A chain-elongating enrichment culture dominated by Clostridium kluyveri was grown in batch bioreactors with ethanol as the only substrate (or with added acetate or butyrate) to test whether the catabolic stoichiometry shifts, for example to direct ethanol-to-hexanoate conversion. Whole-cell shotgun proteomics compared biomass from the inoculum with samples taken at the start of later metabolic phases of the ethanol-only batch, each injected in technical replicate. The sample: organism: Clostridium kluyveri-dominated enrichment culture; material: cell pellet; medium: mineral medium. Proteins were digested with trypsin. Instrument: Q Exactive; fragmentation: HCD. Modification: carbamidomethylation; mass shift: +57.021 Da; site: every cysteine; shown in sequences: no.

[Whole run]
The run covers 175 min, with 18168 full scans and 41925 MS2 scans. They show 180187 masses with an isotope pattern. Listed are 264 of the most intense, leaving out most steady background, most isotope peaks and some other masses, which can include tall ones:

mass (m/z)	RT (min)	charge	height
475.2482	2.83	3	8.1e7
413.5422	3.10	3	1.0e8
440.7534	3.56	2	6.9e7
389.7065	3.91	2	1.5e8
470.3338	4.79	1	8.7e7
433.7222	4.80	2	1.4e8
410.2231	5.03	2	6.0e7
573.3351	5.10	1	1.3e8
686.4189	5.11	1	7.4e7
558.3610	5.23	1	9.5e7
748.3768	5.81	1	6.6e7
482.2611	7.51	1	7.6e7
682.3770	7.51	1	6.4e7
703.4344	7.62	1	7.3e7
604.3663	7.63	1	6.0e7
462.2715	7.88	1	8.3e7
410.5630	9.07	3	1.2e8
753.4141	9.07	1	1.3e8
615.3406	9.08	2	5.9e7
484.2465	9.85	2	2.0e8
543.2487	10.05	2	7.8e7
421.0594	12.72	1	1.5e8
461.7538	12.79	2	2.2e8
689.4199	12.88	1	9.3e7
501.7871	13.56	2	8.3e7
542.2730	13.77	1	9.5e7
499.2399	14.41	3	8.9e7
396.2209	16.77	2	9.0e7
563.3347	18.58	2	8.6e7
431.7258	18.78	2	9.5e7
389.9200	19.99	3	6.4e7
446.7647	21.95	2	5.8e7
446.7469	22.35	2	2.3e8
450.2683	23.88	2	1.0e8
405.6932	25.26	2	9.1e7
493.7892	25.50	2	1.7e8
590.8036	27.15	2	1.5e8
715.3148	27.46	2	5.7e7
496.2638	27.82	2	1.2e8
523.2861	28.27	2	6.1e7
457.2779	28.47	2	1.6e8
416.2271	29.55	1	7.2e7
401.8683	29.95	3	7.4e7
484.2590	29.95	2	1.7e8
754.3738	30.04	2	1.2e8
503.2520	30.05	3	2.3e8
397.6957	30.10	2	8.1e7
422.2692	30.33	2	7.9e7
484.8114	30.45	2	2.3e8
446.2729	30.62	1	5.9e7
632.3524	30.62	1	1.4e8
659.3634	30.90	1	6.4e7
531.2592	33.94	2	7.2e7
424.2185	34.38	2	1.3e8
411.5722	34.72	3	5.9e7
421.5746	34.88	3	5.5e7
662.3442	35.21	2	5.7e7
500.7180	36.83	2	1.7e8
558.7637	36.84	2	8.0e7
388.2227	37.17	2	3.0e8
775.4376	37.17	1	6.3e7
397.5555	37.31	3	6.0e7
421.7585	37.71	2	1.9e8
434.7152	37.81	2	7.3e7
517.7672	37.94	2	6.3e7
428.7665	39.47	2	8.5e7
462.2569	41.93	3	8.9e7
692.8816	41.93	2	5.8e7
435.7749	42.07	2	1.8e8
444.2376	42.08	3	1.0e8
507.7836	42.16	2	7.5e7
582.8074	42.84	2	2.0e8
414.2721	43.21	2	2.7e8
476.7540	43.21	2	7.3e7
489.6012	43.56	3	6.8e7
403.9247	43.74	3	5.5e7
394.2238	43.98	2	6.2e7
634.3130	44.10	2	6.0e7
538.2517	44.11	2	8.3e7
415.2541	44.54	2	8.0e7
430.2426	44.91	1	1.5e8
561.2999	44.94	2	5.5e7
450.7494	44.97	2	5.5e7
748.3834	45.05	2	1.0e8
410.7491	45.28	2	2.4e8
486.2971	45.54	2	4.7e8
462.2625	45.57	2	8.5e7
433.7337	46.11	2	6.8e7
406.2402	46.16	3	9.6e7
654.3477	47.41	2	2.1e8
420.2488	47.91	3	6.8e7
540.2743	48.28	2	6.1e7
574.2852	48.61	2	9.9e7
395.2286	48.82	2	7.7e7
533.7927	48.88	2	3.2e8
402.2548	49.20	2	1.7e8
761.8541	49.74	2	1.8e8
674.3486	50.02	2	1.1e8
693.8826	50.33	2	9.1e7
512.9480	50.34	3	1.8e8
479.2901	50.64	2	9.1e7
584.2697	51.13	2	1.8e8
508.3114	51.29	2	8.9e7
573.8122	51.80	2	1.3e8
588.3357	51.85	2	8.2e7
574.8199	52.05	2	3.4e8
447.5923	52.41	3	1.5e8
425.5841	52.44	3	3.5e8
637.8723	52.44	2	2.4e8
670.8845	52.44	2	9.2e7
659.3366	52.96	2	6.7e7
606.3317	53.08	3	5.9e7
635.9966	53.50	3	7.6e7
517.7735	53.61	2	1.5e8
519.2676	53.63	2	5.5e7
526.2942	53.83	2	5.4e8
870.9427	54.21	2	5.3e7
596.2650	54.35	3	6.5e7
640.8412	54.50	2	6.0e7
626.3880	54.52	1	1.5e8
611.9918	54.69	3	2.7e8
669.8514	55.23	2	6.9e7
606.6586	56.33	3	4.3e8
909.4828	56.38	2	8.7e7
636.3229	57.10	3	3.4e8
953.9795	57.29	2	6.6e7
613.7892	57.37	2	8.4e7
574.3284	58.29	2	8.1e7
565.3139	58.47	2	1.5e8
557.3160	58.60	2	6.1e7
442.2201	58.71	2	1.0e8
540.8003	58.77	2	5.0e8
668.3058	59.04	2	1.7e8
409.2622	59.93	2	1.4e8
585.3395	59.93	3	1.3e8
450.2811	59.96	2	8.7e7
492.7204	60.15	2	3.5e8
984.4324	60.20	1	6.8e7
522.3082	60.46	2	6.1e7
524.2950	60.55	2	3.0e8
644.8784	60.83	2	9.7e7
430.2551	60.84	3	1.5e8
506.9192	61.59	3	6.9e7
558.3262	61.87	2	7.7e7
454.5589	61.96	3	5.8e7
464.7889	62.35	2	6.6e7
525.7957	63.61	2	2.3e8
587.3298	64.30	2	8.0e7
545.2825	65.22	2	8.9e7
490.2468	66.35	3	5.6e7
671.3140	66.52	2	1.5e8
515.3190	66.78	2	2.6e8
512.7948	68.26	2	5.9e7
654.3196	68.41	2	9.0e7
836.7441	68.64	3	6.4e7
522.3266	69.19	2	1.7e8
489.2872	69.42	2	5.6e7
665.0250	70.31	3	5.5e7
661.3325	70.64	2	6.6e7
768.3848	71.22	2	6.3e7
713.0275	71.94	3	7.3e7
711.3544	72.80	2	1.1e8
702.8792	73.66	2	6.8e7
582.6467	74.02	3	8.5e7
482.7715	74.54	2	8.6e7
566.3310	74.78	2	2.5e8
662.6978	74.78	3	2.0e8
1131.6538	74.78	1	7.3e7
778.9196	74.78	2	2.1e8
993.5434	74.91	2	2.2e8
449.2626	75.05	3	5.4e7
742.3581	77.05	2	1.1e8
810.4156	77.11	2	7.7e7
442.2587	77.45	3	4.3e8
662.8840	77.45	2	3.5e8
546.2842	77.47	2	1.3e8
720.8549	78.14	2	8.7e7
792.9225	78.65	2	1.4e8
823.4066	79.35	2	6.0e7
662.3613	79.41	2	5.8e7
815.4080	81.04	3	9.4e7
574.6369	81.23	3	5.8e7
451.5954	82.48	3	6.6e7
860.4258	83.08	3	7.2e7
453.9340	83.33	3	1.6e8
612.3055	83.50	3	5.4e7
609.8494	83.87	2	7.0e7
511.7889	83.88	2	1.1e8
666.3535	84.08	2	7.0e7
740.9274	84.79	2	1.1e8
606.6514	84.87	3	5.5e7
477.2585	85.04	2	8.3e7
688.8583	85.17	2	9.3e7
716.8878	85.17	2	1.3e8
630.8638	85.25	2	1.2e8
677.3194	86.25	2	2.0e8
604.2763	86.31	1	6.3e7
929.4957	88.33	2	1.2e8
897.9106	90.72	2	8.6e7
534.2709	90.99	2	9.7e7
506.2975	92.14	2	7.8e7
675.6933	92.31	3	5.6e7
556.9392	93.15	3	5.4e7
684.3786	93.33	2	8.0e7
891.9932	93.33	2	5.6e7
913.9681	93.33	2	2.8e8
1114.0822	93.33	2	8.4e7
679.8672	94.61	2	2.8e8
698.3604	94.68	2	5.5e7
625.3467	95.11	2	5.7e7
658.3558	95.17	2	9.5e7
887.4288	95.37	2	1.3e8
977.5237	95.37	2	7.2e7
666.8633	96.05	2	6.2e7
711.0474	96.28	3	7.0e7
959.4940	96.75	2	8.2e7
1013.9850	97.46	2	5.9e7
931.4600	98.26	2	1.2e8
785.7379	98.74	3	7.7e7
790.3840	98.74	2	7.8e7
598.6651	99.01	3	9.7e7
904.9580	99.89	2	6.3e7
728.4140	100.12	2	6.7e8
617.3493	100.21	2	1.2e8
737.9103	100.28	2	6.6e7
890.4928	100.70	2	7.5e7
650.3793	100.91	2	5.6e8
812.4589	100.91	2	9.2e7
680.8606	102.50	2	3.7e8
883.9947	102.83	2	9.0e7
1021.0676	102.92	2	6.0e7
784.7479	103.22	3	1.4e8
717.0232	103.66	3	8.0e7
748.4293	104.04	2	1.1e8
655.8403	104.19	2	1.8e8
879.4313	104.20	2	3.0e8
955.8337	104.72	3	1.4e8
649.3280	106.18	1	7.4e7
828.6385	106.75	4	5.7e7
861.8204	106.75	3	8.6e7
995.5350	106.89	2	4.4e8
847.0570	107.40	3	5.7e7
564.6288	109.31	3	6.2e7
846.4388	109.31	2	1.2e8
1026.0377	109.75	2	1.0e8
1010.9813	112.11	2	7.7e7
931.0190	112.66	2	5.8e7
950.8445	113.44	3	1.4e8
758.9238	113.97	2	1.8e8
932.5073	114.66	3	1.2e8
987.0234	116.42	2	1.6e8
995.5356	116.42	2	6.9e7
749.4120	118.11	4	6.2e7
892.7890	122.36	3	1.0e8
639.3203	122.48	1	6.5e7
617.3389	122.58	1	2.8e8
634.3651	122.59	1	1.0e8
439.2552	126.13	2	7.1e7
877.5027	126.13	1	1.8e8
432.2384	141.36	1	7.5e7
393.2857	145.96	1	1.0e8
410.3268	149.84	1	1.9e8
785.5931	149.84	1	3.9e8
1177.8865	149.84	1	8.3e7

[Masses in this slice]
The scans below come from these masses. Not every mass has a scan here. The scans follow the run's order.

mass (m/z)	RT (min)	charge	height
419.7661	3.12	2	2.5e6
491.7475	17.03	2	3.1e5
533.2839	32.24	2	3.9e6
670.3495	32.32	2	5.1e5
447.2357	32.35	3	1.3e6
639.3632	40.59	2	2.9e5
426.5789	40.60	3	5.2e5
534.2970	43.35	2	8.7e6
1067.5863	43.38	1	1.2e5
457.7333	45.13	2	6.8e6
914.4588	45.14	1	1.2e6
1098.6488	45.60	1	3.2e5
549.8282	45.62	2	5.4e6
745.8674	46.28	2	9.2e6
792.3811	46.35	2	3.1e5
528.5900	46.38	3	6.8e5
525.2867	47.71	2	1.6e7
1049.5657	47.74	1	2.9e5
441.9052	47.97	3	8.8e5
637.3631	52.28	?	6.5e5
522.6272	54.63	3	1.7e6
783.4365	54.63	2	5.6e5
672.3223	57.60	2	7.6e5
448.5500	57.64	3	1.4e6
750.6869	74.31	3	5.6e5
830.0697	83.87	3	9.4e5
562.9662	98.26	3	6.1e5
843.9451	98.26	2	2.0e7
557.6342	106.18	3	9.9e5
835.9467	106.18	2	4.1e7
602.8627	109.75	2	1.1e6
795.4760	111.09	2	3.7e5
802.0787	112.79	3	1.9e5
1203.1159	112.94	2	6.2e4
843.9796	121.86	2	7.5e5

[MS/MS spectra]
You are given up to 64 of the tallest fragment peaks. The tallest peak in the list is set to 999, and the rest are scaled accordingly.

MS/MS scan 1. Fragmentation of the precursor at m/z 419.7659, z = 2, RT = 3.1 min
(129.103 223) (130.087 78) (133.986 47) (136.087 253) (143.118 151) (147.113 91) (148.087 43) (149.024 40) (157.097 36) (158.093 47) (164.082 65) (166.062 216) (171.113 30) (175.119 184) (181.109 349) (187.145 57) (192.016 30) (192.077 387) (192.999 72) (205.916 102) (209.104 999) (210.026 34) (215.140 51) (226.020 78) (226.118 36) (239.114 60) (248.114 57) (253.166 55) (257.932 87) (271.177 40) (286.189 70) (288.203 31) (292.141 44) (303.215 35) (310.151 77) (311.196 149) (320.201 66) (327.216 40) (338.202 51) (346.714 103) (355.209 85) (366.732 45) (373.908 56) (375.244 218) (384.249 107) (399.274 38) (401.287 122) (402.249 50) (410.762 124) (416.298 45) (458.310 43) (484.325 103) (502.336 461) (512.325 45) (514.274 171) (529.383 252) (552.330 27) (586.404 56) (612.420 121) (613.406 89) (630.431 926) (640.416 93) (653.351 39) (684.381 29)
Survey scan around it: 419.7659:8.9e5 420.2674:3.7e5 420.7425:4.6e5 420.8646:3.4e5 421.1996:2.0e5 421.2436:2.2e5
Putative peptide: AHTLLRK [0.99]
Marked peaks: {"147.113": "y1", "303.215": "y2", "416.298": "y3", "529.383": "y4", "630.431": "y5", "384.249": "y6^2", "209.104": "b2", "310.151": "b3", "346.714": "b6^2", "129.103": "y1-H2O", "130.087": "y1-NH3", "286.189": "y2-NH3", "399.274": "y3-NH3", "612.420": "y5-H2O", "613.406": "y5-NH3", "375.244": "y6-H2O^2", "292.141": "b3-H2O", "338.202": "b6-NH3^2", "181.109": "a2", "410.762": "parent-H2O^2", "187.145": "int(TL-CO)", "215.140": "int(TL)", "239.114": "int(HT)", "484.325": "int(TLLR)"}

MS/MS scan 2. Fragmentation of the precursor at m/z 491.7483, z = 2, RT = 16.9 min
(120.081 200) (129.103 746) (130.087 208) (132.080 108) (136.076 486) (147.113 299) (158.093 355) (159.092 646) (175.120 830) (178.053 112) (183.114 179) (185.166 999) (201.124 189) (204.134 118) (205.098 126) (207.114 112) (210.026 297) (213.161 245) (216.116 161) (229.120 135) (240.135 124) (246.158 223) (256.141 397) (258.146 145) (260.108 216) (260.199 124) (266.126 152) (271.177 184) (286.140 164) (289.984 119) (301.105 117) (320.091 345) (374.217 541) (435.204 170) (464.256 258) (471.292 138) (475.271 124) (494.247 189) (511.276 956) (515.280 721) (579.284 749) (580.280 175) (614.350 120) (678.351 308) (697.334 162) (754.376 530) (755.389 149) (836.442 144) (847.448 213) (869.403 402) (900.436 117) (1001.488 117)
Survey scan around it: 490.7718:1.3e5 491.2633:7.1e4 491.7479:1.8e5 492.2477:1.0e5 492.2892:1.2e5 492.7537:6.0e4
Putative peptide: IDGWHQAR [0.99]
Marked peaks: {"175.120": "y1", "246.158": "y2", "374.217": "y3", "511.276": "y4", "256.141": "y4^2", "754.376": "y6", "869.403": "y7", "435.204": "y7^2", "229.120": "b2", "286.140": "b3", "158.093": "y1-NH3", "494.247": "y4-NH3", "201.124": "a2", "258.146": "a3", "159.092": "immonium W"}

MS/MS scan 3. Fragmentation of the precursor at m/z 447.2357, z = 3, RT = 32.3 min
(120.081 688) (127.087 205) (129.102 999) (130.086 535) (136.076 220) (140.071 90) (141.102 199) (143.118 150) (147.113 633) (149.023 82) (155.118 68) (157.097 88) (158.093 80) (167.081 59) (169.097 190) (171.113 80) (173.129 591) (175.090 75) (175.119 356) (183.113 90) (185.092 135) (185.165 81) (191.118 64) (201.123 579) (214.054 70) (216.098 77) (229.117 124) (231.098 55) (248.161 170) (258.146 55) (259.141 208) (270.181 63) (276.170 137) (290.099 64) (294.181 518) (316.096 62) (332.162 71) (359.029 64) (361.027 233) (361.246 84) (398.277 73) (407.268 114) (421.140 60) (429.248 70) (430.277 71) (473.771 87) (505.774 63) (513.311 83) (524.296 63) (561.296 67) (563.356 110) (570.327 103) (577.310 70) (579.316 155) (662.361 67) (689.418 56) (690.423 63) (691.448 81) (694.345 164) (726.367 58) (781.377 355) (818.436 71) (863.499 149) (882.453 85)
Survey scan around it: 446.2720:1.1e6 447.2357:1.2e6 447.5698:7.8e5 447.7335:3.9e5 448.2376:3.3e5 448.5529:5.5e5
Putative peptide: VETM(+15.99)GDKGVIFK [0.99]
Marked peaks: {"147.113": "y1", "294.181": "y2", "407.268": "y3", "563.356": "y5", "691.448": "y6", "863.499": "y8", "505.774": "y9^2", "229.117": "b2", "129.102": "y1-H2O", "130.086": "y1-NH3", "276.170": "y2-H2O", "473.771": "y9-CH4SO^2", "201.123": "a2", "270.181": "int(GVI)", "398.277": "int(KGVI)", "421.140": "int(TM(+15.99)GD)", "120.081": "immonium F"}

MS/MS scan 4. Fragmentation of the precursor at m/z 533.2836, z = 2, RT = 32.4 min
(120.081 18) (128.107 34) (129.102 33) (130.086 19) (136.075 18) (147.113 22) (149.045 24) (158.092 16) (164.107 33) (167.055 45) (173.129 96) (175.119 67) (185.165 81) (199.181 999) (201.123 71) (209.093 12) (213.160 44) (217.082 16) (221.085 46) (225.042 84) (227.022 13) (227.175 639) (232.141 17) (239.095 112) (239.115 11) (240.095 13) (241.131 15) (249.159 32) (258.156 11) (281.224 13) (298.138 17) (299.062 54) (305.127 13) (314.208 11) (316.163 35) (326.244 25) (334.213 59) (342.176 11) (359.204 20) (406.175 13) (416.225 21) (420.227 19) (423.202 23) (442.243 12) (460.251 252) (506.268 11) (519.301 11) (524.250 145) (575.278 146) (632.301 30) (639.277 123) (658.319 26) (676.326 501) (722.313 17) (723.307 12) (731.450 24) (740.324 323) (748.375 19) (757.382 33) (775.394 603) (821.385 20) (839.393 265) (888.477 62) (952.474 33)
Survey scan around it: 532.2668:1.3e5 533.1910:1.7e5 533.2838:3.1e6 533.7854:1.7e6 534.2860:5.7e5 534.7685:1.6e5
Putative peptide: LLVTDTTM(+15.99)R [0.99]
Marked peaks: {"175.119": "y1", "423.202": "y3", "524.250": "y4", "639.277": "y5", "740.324": "y6", "839.393": "y7", "952.474": "y8", "227.175": "b2", "326.244": "b3", "158.092": "y1-NH3", "258.156": "y2-CH4SO", "305.127": "y2-NH3", "359.204": "y3-CH4SO", "406.175": "y3-NH3", "460.251": "y4-CH4SO", "575.278": "y5-CH4SO", "676.326": "y6-CH4SO", "722.313": "y6-H2O", "775.394": "y7-CH4SO", "821.385": "y7-H2O", "888.477": "y8-CH4SO", "199.181": "a2", "173.129": "int(VT-CO)", "185.165": "int(LV-CO)", "201.123": "int(VT)", "213.160": "int(LV)", "217.082": "int(TD)", "314.208": "int(LVT)"}

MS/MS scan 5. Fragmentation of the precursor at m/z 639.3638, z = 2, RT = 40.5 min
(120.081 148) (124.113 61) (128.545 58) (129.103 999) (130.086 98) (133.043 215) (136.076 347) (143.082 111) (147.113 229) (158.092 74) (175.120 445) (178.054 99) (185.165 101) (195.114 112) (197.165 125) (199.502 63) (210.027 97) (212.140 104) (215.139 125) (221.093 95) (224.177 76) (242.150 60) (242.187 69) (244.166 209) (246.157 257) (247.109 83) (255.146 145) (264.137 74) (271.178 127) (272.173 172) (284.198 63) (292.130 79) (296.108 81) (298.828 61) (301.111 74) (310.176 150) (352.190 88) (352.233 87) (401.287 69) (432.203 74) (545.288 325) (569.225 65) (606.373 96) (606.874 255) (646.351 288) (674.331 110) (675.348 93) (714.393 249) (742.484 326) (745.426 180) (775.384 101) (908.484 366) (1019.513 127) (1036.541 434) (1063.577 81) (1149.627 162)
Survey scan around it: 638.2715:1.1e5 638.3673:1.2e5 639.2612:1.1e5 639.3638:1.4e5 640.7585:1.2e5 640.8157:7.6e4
Putative peptide: KIQYVTGIEAR [0.99]
Marked peaks: {"175.120": "y1", "246.157": "y2", "646.351": "y6", "745.426": "y7", "908.484": "y8", "1036.541": "y9", "1149.627": "y10", "242.187": "b2", "158.092": "y1-NH3", "1019.513": "y9-NH3", "224.177": "b2-H2O", "352.233": "b3-H2O", "136.076": "immonium Y"}

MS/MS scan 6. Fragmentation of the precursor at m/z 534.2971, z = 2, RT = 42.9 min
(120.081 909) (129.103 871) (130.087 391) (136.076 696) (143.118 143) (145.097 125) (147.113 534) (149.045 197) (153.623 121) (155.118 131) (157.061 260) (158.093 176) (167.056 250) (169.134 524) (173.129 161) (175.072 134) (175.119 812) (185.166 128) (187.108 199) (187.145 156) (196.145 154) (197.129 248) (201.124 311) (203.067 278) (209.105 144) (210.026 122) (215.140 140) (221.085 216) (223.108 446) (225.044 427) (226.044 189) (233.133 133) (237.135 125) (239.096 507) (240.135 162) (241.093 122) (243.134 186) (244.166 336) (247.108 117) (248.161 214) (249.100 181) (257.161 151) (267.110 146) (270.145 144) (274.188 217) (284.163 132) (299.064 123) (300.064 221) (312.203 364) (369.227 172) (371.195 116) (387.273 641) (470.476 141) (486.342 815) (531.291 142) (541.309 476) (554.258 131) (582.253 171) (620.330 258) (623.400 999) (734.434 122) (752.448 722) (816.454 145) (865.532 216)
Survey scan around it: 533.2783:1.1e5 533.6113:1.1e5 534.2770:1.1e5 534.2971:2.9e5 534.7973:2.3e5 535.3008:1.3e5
Putative peptide: SDIEHVLVR [0.99]
Marked peaks: {"175.119": "y1", "274.188": "y2", "387.273": "y3", "486.342": "y4", "623.400": "y5", "312.203": "y5^2", "752.448": "y6", "865.532": "y7", "203.067": "b2", "582.253": "b5", "158.093": "y1-NH3", "257.161": "y2-NH3", "734.434": "y6-H2O", "175.072": "a2", "554.258": "a5"}

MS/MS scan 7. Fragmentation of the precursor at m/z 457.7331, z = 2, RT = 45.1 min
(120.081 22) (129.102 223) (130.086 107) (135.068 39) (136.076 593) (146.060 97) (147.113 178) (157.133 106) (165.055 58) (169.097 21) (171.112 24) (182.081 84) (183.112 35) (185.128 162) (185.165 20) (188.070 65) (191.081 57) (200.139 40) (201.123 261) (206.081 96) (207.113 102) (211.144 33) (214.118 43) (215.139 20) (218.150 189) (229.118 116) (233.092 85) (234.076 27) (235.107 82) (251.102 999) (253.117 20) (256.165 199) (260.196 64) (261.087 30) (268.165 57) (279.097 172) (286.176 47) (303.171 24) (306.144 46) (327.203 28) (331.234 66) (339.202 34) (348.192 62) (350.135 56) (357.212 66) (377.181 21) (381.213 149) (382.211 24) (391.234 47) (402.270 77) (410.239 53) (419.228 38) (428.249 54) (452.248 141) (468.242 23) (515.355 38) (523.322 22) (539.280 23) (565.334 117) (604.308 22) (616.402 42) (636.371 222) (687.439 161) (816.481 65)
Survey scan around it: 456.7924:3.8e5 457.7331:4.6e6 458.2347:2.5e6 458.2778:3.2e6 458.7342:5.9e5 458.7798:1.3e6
Putative peptide: DYALAYAK [0.99]
Marked peaks: {"147.113": "y1", "218.150": "y2", "381.213": "y3", "452.248": "y4", "565.334": "y5", "636.371": "y6", "279.097": "b2", "350.135": "b3", "129.102": "y1-H2O", "130.086": "y1-NH3", "200.139": "y2-H2O", "201.123": "y2-NH3", "261.087": "b2-H2O", "251.102": "a2", "157.133": "int(AL-CO)", "185.128": "int(AL)", "207.113": "int(YA-CO)", "235.107": "int(YA)", "256.165": "int(ALA)", "306.144": "int(AYA)", "348.192": "int(YAL)", "419.228": "int(YALA)", "136.076": "immonium Y"}

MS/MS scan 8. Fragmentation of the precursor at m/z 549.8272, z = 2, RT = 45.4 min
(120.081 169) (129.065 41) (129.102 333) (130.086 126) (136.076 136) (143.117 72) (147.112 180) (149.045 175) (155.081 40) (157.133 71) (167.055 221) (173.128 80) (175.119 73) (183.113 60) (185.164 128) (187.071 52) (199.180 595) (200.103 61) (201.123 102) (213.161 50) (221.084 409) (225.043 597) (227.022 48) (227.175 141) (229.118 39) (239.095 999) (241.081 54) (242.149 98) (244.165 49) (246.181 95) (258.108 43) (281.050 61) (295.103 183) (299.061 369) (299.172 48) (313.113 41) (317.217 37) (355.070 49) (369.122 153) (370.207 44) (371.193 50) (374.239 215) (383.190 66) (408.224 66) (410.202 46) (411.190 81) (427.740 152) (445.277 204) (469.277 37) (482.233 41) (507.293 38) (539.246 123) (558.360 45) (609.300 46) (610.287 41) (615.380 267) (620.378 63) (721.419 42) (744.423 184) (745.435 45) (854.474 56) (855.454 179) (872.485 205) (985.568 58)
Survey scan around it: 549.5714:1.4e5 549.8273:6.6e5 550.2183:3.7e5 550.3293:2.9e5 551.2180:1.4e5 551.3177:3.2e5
Putative peptide: IIQEGLAGAVK [0.99]
Marked peaks: {"147.112": "y1", "246.181": "y2", "317.217": "y3", "374.239": "y4", "445.277": "y5", "558.360": "y6", "615.380": "y7", "744.423": "y8", "872.485": "y9", "985.568": "y10", "227.175": "b2", "129.102": "y1-H2O", "130.086": "y1-NH3", "854.474": "y9-H2O", "855.454": "y9-NH3", "427.740": "y9-H2O^2", "199.180": "a2", "200.103": "int(AGA)", "242.149": "int(GLA)", "299.172": "int(GLAG)", "371.193": "int(IQE)"}

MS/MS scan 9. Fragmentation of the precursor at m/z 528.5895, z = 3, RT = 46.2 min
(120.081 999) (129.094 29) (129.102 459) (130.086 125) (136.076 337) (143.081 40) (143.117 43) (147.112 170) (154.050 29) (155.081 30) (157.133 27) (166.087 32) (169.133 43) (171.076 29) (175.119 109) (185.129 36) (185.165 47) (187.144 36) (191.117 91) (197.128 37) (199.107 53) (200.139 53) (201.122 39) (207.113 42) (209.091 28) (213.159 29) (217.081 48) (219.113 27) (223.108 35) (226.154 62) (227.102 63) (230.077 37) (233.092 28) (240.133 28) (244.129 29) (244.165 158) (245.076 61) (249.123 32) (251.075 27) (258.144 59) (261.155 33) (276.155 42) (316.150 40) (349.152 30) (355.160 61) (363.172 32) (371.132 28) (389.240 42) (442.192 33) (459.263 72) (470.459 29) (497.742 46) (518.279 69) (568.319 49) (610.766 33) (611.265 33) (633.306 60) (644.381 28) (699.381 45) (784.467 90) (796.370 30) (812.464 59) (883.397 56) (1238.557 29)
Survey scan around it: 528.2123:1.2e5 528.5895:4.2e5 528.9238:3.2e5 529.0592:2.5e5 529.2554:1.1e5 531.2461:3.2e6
Putative peptide: FAKPEQSYDELEK [0.99]
Marked peaks: {"147.112": "y1", "276.155": "y2", "389.240": "y3", "518.279": "y4", "633.306": "y5", "796.370": "y6", "883.397": "y7", "219.113": "b2", "129.102": "y1-H2O", "130.086": "y1-NH3", "258.144": "y2-H2O", "610.766": "y10-NH3^2", "191.117": "a2", "199.107": "int(PE-CO)", "200.139": "int(AK)", "209.091": "int(PE-H2O)", "217.081": "int(DE-CO)", "226.154": "int(KP)", "227.102": "int(PE)", "245.076": "int(DE)", "355.160": "int(PEQ)", "442.192": "int(PEQS)", "120.081": "immonium F", "136.076": "immonium Y", "611.265": "y10-NH3^2 isotope"}

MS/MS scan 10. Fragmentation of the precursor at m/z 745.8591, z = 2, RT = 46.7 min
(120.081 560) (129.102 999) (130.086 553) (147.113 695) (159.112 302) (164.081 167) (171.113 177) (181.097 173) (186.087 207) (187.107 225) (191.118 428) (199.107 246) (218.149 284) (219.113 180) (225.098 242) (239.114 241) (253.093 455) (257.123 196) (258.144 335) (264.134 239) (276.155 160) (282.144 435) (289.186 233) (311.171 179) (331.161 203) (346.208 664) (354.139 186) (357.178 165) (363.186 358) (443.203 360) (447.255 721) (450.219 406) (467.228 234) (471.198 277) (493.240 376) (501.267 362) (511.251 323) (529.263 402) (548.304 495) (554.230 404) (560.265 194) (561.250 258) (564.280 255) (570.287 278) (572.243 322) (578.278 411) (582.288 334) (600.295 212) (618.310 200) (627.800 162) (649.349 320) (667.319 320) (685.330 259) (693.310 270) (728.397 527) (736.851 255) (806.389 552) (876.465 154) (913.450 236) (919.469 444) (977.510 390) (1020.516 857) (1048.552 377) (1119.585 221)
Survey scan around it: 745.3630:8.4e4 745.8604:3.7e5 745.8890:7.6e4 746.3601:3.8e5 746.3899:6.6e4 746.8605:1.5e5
Putative peptide: AFDHTILDQSSEK [0.99]
Marked peaks: {"147.113": "y1", "276.155": "y2", "363.186": "y3", "450.219": "y4", "578.278": "y5", "693.310": "y6", "806.389": "y7", "919.469": "y8", "1020.516": "y9", "219.113": "b2", "471.198": "b4", "572.243": "b5", "685.330": "b6", "129.102": "y1-H2O", "130.086": "y1-NH3", "258.144": "y2-H2O", "560.265": "y5-H2O", "561.250": "y5-NH3", "570.287": "y10-H2O^2", "627.800": "y11-H2O^2", "554.230": "b5-H2O", "667.319": "b6-H2O", "191.118": "a2", "443.203": "a4", "736.851": "parent-H2O^2", "225.098": "int(DH-CO)", "239.114": "int(HT)", "253.093": "int(DH)", "354.139": "int(DHT)", "357.178": "int(LDQ)", "467.228": "int(DHTI)", "120.081": "immonium F"}

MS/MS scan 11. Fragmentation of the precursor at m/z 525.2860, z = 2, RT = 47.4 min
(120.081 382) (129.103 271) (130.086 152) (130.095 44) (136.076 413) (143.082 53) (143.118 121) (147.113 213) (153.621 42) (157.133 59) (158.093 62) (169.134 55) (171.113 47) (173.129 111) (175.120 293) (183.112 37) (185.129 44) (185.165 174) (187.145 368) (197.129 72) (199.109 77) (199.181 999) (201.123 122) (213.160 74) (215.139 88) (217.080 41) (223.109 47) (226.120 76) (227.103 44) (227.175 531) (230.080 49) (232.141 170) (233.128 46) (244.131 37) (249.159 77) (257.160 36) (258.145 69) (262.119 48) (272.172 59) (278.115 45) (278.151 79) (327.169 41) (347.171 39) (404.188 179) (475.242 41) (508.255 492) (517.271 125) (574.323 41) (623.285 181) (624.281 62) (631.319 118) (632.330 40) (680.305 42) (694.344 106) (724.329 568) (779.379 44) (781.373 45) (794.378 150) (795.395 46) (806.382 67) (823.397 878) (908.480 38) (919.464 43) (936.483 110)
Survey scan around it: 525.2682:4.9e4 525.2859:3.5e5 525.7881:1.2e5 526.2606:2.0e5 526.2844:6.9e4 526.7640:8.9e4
Against scan 4, this peptide measures about 16.00 Da lighter. Recurring here: that scan's b2 and y1. Moved by the same mass: that scan's y4 to 508.255, y5 to 623.285, y6 to 724.329, y7 to 823.397, y8 to 936.483.
Putative peptide: LLVTDTTMR [0.99]
Marked peaks: {"175.120": "y1", "508.255": "y4", "623.285": "y5", "724.329": "y6", "823.397": "y7", "936.483": "y8", "227.175": "b2", "158.093": "y1-NH3", "919.464": "y8-NH3", "199.181": "a2", "173.129": "int(VT-CO)", "183.112": "int(VT-H2O)", "185.165": "int(LV-CO)", "201.123": "int(VT)", "213.160": "int(LV)", "217.080": "int(TD)"}

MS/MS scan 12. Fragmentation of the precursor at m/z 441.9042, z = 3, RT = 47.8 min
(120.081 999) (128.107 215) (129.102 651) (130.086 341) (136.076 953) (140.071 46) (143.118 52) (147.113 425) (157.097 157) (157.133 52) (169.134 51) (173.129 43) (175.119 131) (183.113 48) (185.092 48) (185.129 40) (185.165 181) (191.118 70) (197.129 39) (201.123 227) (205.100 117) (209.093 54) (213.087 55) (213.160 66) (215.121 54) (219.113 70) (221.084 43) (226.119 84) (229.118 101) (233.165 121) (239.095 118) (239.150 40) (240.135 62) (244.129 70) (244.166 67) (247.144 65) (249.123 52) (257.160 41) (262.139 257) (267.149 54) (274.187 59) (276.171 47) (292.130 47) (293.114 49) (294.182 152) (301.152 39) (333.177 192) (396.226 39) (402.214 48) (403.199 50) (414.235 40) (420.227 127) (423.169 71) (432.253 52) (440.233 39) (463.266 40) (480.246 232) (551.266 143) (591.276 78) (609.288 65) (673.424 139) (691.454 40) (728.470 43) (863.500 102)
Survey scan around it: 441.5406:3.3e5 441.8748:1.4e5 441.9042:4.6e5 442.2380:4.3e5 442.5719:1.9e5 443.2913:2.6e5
Compared with scan 3, this peptide measures about 15.99 Da lighter. The peaks in common include scan 3's b2, y1, y2, y6 and y8.
Putative peptide: VETMGDKGVIFK [0.90]
Marked peaks: {"147.113": "y1", "294.182": "y2", "691.454": "y6", "863.500": "y8", "432.253": "y8^2", "229.118": "b2", "129.102": "y1-H2O", "130.086": "y1-NH3", "276.171": "y2-H2O", "201.123": "a2", "301.152": "int(GDK)", "120.081": "immonium F"}

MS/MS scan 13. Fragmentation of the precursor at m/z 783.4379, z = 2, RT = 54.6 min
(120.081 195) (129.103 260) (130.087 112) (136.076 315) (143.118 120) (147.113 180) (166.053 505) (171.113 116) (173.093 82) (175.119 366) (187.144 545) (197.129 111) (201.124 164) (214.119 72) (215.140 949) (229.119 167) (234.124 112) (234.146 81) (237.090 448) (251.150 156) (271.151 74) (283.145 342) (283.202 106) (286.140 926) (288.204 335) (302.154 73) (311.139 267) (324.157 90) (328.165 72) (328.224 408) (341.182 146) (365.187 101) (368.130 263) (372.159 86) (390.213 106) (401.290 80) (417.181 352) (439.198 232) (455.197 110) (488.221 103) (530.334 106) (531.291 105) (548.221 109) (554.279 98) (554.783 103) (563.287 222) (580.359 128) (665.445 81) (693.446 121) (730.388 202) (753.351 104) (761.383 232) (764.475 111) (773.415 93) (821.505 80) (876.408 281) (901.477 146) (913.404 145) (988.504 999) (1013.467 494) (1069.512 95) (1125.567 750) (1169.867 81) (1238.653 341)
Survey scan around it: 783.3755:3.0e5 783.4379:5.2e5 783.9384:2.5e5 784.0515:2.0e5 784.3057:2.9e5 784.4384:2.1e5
Putative peptide: TLIIHSQNEEIIR [0.99]
Marked peaks: {"175.119": "y1", "288.204": "y2", "401.290": "y3", "530.334": "y4", "773.415": "y6", "901.477": "y7", "988.504": "y8", "1125.567": "y9", "563.287": "y9^2", "1238.653": "y10", "215.140": "b2", "328.224": "b3", "554.279": "y9-H2O^2", "197.129": "b2-H2O", "187.144": "a2", "554.783": "y9-H2O^2 isotope"}

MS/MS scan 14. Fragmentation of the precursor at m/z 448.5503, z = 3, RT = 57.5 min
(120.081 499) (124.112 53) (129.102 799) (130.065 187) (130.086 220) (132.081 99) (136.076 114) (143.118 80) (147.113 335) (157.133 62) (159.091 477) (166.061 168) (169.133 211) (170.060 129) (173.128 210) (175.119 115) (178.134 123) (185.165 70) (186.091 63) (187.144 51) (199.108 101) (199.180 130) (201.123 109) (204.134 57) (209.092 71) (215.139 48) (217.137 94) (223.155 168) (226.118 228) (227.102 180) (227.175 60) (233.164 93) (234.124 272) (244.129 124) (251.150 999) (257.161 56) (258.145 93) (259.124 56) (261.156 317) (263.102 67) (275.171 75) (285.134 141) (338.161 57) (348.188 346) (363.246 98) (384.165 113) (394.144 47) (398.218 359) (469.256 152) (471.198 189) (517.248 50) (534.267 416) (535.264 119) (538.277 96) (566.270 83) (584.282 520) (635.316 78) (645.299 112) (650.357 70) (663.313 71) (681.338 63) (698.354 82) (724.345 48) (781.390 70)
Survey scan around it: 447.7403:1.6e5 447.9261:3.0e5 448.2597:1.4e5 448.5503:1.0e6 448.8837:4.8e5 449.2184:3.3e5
Putative peptide: LHFADPEWSNK [0.99]
Marked peaks: {"147.113": "y1", "261.156": "y2", "348.188": "y3", "534.267": "y4", "663.313": "y5", "251.150": "b2", "398.218": "b3", "469.256": "b4", "584.282": "b5", "681.338": "b6", "129.102": "y1-H2O", "130.086": "y1-NH3", "244.129": "y2-NH3", "259.124": "y4-NH3^2", "645.299": "y5-H2O", "566.270": "b5-H2O", "223.155": "a2", "199.108": "int(PE-CO)", "209.092": "int(PE-H2O)", "227.102": "int(PE)", "285.134": "int(HF)", "471.198": "int(HFAD)", "120.081": "immonium F", "159.091": "immonium W"}

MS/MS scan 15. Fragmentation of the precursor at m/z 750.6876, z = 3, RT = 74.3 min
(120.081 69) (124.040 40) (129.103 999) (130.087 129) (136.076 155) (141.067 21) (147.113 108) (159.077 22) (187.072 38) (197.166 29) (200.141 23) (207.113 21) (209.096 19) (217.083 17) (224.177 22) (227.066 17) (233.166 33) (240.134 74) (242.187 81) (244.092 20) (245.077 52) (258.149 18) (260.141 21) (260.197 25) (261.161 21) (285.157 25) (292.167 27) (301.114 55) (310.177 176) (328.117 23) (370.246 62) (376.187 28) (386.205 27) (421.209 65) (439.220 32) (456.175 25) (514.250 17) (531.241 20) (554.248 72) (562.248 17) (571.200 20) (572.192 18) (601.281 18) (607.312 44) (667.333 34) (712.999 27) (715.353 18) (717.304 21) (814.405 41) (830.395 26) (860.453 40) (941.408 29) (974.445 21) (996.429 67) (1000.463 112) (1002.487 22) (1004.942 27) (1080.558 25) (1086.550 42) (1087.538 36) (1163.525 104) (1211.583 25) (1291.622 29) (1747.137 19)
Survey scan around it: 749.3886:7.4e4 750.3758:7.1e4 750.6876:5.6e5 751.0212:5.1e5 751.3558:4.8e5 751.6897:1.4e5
Putative peptide: IKQDTEDEKYGEFLDEYK [0.99]
Marked peaks: {"147.113": "y1", "310.177": "y2", "439.220": "y3", "554.248": "y4", "667.333": "y5", "814.405": "y6", "1000.463": "y8", "1163.525": "y9", "1291.622": "y10", "1004.942": "y16^2", "712.999": "y17^3", "242.187": "b2", "370.246": "b3", "830.395": "b7", "1087.538": "b9", "129.103": "y1-H2O", "130.087": "y1-NH3", "292.167": "y2-H2O", "421.209": "y3-H2O", "996.429": "y16-NH3^2", "224.177": "b2-H2O", "159.077": "int(GE-CO)", "187.072": "int(GE)", "217.083": "int(DT)", "227.066": "int(ED-H2O)", "233.166": "int(FL-CO)", "244.092": "int(QD)", "245.077": "int(ED)", "261.161": "int(FL)", "376.187": "int(FLD)", "120.081": "immonium F", "136.076": "immonium Y"}

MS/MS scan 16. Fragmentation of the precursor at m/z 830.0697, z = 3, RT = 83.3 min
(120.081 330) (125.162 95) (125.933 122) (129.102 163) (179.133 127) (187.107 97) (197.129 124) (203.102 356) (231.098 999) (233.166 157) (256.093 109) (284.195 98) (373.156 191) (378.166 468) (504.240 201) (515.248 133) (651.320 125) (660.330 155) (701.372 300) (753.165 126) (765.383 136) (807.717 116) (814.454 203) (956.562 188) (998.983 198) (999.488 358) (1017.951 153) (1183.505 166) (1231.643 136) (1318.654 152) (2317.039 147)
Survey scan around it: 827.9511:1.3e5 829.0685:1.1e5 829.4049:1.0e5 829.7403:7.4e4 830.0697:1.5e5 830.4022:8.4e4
Putative peptide: TEFIPVESEHSSMGAAIGAQAAGAR as its M+1 isotope [0.90]
Marked peaks: {"701.372": "y8", "814.454": "y9", "1318.654": "y15", "998.983": "y21^2", "231.098": "b2", "378.166": "b3", "651.320": "y15-NH3^2", "203.102": "a2", "197.129": "int(PV)", "120.081": "immonium F", "999.488": "y21^2 isotope"}

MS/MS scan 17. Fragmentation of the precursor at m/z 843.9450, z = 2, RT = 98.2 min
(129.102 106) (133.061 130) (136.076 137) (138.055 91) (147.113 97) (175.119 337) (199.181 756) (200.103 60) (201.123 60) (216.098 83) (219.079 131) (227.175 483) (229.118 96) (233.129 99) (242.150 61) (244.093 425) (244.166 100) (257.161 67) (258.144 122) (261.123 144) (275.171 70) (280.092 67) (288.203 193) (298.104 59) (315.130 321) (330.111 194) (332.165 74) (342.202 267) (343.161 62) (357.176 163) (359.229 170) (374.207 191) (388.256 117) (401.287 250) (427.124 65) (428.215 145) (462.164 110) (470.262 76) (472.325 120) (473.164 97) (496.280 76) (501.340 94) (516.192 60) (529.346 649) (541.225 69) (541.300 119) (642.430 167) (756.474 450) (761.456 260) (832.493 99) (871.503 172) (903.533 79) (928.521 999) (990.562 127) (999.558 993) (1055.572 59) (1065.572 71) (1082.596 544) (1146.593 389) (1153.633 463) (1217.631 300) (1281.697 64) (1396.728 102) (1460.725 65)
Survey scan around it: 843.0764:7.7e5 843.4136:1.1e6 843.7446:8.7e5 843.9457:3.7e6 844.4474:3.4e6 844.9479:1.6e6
Putative peptide: LLDQAM(+15.99)AGDNIGALLR [0.99]
Marked peaks: {"175.119": "y1", "288.203": "y2", "401.287": "y3", "472.325": "y4", "529.346": "y5", "642.430": "y6", "756.474": "y7", "871.503": "y8", "928.521": "y9", "999.558": "y10", "1146.593": "y11", "1217.631": "y12", "1460.725": "y14", "227.175": "b2", "342.202": "b3", "470.262": "b4", "541.300": "b5", "1082.596": "y11-CH4SO", "1153.633": "y12-CH4SO", "1281.697": "y13-CH4SO", "1396.728": "y14-CH4SO", "199.181": "a2", "200.103": "int(QA)", "201.123": "int(LD-CO)", "216.098": "int(DQ-CO)", "219.079": "int(AM(+15.99))", "229.118": "int(LD)", "242.150": "int(IGA)", "244.093": "int(DQ)", "315.130": "int(DQA)", "343.161": "int(DNI)", "357.176": "int(LDQ)", "428.215": "int(LDQA)", "462.164": "int(DQAM(+15.99))"}

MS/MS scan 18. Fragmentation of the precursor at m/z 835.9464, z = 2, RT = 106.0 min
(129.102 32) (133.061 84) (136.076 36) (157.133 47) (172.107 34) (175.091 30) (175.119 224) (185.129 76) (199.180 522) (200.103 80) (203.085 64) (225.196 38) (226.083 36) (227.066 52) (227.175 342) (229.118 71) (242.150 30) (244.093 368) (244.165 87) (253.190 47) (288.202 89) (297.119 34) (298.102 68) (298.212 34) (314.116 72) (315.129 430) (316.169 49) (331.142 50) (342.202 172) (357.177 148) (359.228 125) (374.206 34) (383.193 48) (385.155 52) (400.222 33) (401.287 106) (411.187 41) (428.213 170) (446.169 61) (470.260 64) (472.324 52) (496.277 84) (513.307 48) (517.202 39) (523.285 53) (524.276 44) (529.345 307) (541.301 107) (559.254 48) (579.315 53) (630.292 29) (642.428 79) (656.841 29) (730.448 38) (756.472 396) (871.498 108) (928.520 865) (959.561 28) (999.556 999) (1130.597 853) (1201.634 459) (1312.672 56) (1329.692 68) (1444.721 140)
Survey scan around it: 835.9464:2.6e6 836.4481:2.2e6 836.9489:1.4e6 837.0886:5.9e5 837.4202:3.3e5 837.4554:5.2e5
Against scan 17, this peptide measures about 16.00 Da lighter. The peaks in common include scan 17's y3, y4, y5, y6, y7, y8, y9 and y10. Moved by the same mass: that scan's y11 to 1130.597, y12 to 1201.634, y14 to 1444.721.
Putative peptide: LLDQAMAGDNIGALLR [0.99]
Marked peaks: {"175.119": "y1", "288.202": "y2", "401.287": "y3", "472.324": "y4", "529.345": "y5", "642.428": "y6", "756.472": "y7", "871.498": "y8", "928.520": "y9", "999.556": "y10", "1130.597": "y11", "1201.634": "y12", "1329.692": "y13", "1444.721": "y14", "227.175": "b2", "342.202": "b3", "470.260": "b4", "541.301": "b5", "1312.672": "y13-NH3", "656.841": "y13-NH3^2", "523.285": "b5-H2O", "524.276": "b5-NH3", "199.180": "a2", "157.133": "int(AL-CO)", "172.107": "int(QA-CO)", "175.091": "int(AM-CO)", "185.129": "int(AL)", "200.103": "int(QA)", "203.085": "int(AM)", "229.118": "int(LD)", "242.150": "int(IGA)", "244.093": "int(DQ)", "298.212": "int(ALL)", "315.129": "int(DQA)", "331.142": "int(QAM)", "357.177": "int(LDQ)", "428.213": "int(LDQA)", "446.169": "int(DQAM)"}

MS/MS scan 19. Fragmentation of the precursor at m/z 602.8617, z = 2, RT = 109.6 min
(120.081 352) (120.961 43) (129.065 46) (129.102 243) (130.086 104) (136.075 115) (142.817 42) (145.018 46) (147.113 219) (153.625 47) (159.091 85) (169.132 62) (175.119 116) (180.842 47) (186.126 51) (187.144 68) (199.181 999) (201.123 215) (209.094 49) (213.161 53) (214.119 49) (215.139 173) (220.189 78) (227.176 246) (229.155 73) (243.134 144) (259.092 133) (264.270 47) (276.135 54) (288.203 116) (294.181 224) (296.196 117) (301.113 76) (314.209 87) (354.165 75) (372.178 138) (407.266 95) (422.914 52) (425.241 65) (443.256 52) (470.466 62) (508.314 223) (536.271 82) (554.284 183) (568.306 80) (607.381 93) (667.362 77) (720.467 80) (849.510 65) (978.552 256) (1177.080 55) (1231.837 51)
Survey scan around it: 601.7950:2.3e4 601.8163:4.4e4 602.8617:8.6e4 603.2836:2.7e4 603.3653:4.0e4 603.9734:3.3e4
Putative peptide: LIEEIVTIFK [0.99]
Marked peaks: {"147.113": "y1", "294.181": "y2", "407.266": "y3", "508.314": "y4", "607.381": "y5", "720.467": "y6", "849.510": "y7", "978.552": "y8", "227.176": "b2", "129.102": "y1-H2O", "130.086": "y1-NH3", "199.181": "a2", "187.144": "int(TI-CO)", "201.123": "int(VT)", "213.161": "int(IV)", "215.139": "int(TI)", "243.134": "int(IE)", "259.092": "int(EE)", "296.196": "int(IVT-H2O)", "314.209": "int(IVT)", "354.165": "int(IEE-H2O)", "372.178": "int(IEE)", "120.081": "immonium F"}

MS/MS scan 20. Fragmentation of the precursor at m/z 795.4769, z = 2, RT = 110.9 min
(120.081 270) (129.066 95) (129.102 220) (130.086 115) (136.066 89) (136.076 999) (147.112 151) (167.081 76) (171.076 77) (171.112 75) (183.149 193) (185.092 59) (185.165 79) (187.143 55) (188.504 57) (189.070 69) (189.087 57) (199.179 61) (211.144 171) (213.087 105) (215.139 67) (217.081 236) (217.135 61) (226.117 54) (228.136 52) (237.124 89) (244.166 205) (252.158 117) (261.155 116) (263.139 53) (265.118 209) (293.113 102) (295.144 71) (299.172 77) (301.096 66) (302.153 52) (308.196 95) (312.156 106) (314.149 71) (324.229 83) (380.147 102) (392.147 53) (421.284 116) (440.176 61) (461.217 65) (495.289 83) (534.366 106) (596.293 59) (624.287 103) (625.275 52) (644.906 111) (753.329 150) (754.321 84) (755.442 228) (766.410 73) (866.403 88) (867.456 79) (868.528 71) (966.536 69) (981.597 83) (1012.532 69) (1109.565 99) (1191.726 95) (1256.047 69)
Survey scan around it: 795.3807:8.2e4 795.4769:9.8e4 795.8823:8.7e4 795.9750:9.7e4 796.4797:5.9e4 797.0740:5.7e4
Putative peptide: MGLPPIILPAVNINK [0.95]
Marked peaks: {"147.112": "y1", "261.155": "y2", "755.442": "y7", "868.528": "y8", "981.597": "y9", "1191.726": "y11", "644.906": "y12^2", "189.070": "b2", "302.153": "b3", "129.102": "y1-H2O", "130.086": "y1-NH3"}

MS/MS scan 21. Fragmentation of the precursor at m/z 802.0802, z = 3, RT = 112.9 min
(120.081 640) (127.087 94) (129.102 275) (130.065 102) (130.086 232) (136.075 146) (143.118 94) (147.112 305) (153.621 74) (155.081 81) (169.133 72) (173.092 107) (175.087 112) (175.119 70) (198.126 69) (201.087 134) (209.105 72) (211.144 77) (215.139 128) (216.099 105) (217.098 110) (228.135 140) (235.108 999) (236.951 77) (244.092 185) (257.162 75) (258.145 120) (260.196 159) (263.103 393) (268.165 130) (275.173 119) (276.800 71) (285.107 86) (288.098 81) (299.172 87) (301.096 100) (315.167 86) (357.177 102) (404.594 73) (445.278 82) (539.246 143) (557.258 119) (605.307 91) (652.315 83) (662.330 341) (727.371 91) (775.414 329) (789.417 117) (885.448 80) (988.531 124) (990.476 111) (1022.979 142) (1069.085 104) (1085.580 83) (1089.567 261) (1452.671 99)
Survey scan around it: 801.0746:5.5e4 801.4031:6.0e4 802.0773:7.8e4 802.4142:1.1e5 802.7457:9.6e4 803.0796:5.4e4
Putative peptide: EALNEIGIAGM(+15.99)TVTNVLGCGIQK [0.99]
Marked peaks: {"147.112": "y1", "275.173": "y2", "445.278": "y4", "605.307": "y5", "662.330": "y6", "775.414": "y7", "988.531": "y9", "1089.567": "y10", "201.087": "b2", "557.258": "b5", "727.371": "b7", "129.102": "y1-H2O", "130.086": "y1-NH3", "257.162": "y2-H2O", "258.145": "y2-NH3", "539.246": "b5-H2O", "173.092": "a2", "299.172": "int(ALN)", "315.167": "int(VTN)", "357.177": "int(LNE)"}

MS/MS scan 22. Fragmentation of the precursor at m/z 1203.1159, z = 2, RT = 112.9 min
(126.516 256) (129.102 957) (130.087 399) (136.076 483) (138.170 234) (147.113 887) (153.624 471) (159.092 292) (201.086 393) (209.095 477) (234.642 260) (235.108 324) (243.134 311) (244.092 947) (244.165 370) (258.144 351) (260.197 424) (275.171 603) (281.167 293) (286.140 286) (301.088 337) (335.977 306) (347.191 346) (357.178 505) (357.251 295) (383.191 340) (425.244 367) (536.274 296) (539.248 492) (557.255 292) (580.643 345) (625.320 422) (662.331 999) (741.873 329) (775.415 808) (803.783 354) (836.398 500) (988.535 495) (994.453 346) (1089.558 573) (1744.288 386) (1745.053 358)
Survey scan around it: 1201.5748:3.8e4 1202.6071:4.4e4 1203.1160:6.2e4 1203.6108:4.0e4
Putative peptide: EALNEIGIAGM(+15.99)TVTNVLGCGIQK as its M+1 isotope [0.90]
Marked peaks: {"147.113": "y1", "275.171": "y2", "662.331": "y6", "775.415": "y7", "988.535": "y9", "1089.558": "y10", "201.086": "b2", "557.255": "b5", "129.102": "y1-H2O", "130.087": "y1-NH3", "258.144": "y2-NH3", "539.248": "b5-H2O", "357.178": "int(LNE)"}

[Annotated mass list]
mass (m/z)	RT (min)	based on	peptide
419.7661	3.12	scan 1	AHTLLRK
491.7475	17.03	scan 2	IDGWHQAR
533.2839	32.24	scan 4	LLVTDTTM(+15.99)R
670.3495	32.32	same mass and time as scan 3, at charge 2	VETM(+15.99)GDKGVIFK
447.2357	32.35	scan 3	VETM(+15.99)GDKGVIFK
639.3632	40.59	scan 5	KIQYVTGIEAR
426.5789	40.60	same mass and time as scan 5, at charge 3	KIQYVTGIEAR
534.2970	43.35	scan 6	SDIEHVLVR
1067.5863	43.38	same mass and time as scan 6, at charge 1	SDIEHVLVR
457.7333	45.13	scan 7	DYALAYAK
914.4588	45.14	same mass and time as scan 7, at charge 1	DYALAYAK
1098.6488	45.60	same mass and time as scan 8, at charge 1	IIQEGLAGAVK
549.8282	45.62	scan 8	IIQEGLAGAVK
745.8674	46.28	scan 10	AFDHTILDQSSEK
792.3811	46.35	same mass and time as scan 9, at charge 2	FAKPEQSYDELEK
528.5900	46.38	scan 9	FAKPEQSYDELEK
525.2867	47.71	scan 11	LLVTDTTMR
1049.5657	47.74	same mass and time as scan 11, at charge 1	LLVTDTTMR
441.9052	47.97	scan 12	VETMGDKGVIFK
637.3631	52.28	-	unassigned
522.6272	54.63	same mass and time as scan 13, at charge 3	TLIIHSQNEEIIR
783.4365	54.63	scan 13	TLIIHSQNEEIIR
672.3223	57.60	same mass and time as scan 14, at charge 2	LHFADPEWSNK
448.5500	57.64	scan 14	LHFADPEWSNK
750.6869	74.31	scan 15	IKQDTEDEKYGEFLDEYK
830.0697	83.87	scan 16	TEFIPVESEHSSMGAAIGAQAAGAR as its M+1 isotope
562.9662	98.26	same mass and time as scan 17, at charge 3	LLDQAM(+15.99)AGDNIGALLR
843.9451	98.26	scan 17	LLDQAM(+15.99)AGDNIGALLR
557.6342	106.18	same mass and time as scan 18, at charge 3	LLDQAMAGDNIGALLR
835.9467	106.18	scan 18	LLDQAMAGDNIGALLR
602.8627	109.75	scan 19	LIEEIVTIFK
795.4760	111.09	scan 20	MGLPPIILPAVNINK
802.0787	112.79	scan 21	EALNEIGIAGM(+15.99)TVTNVLGCGIQK
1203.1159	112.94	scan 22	EALNEIGIAGM(+15.99)TVTNVLGCGIQK as its M+1 isotope
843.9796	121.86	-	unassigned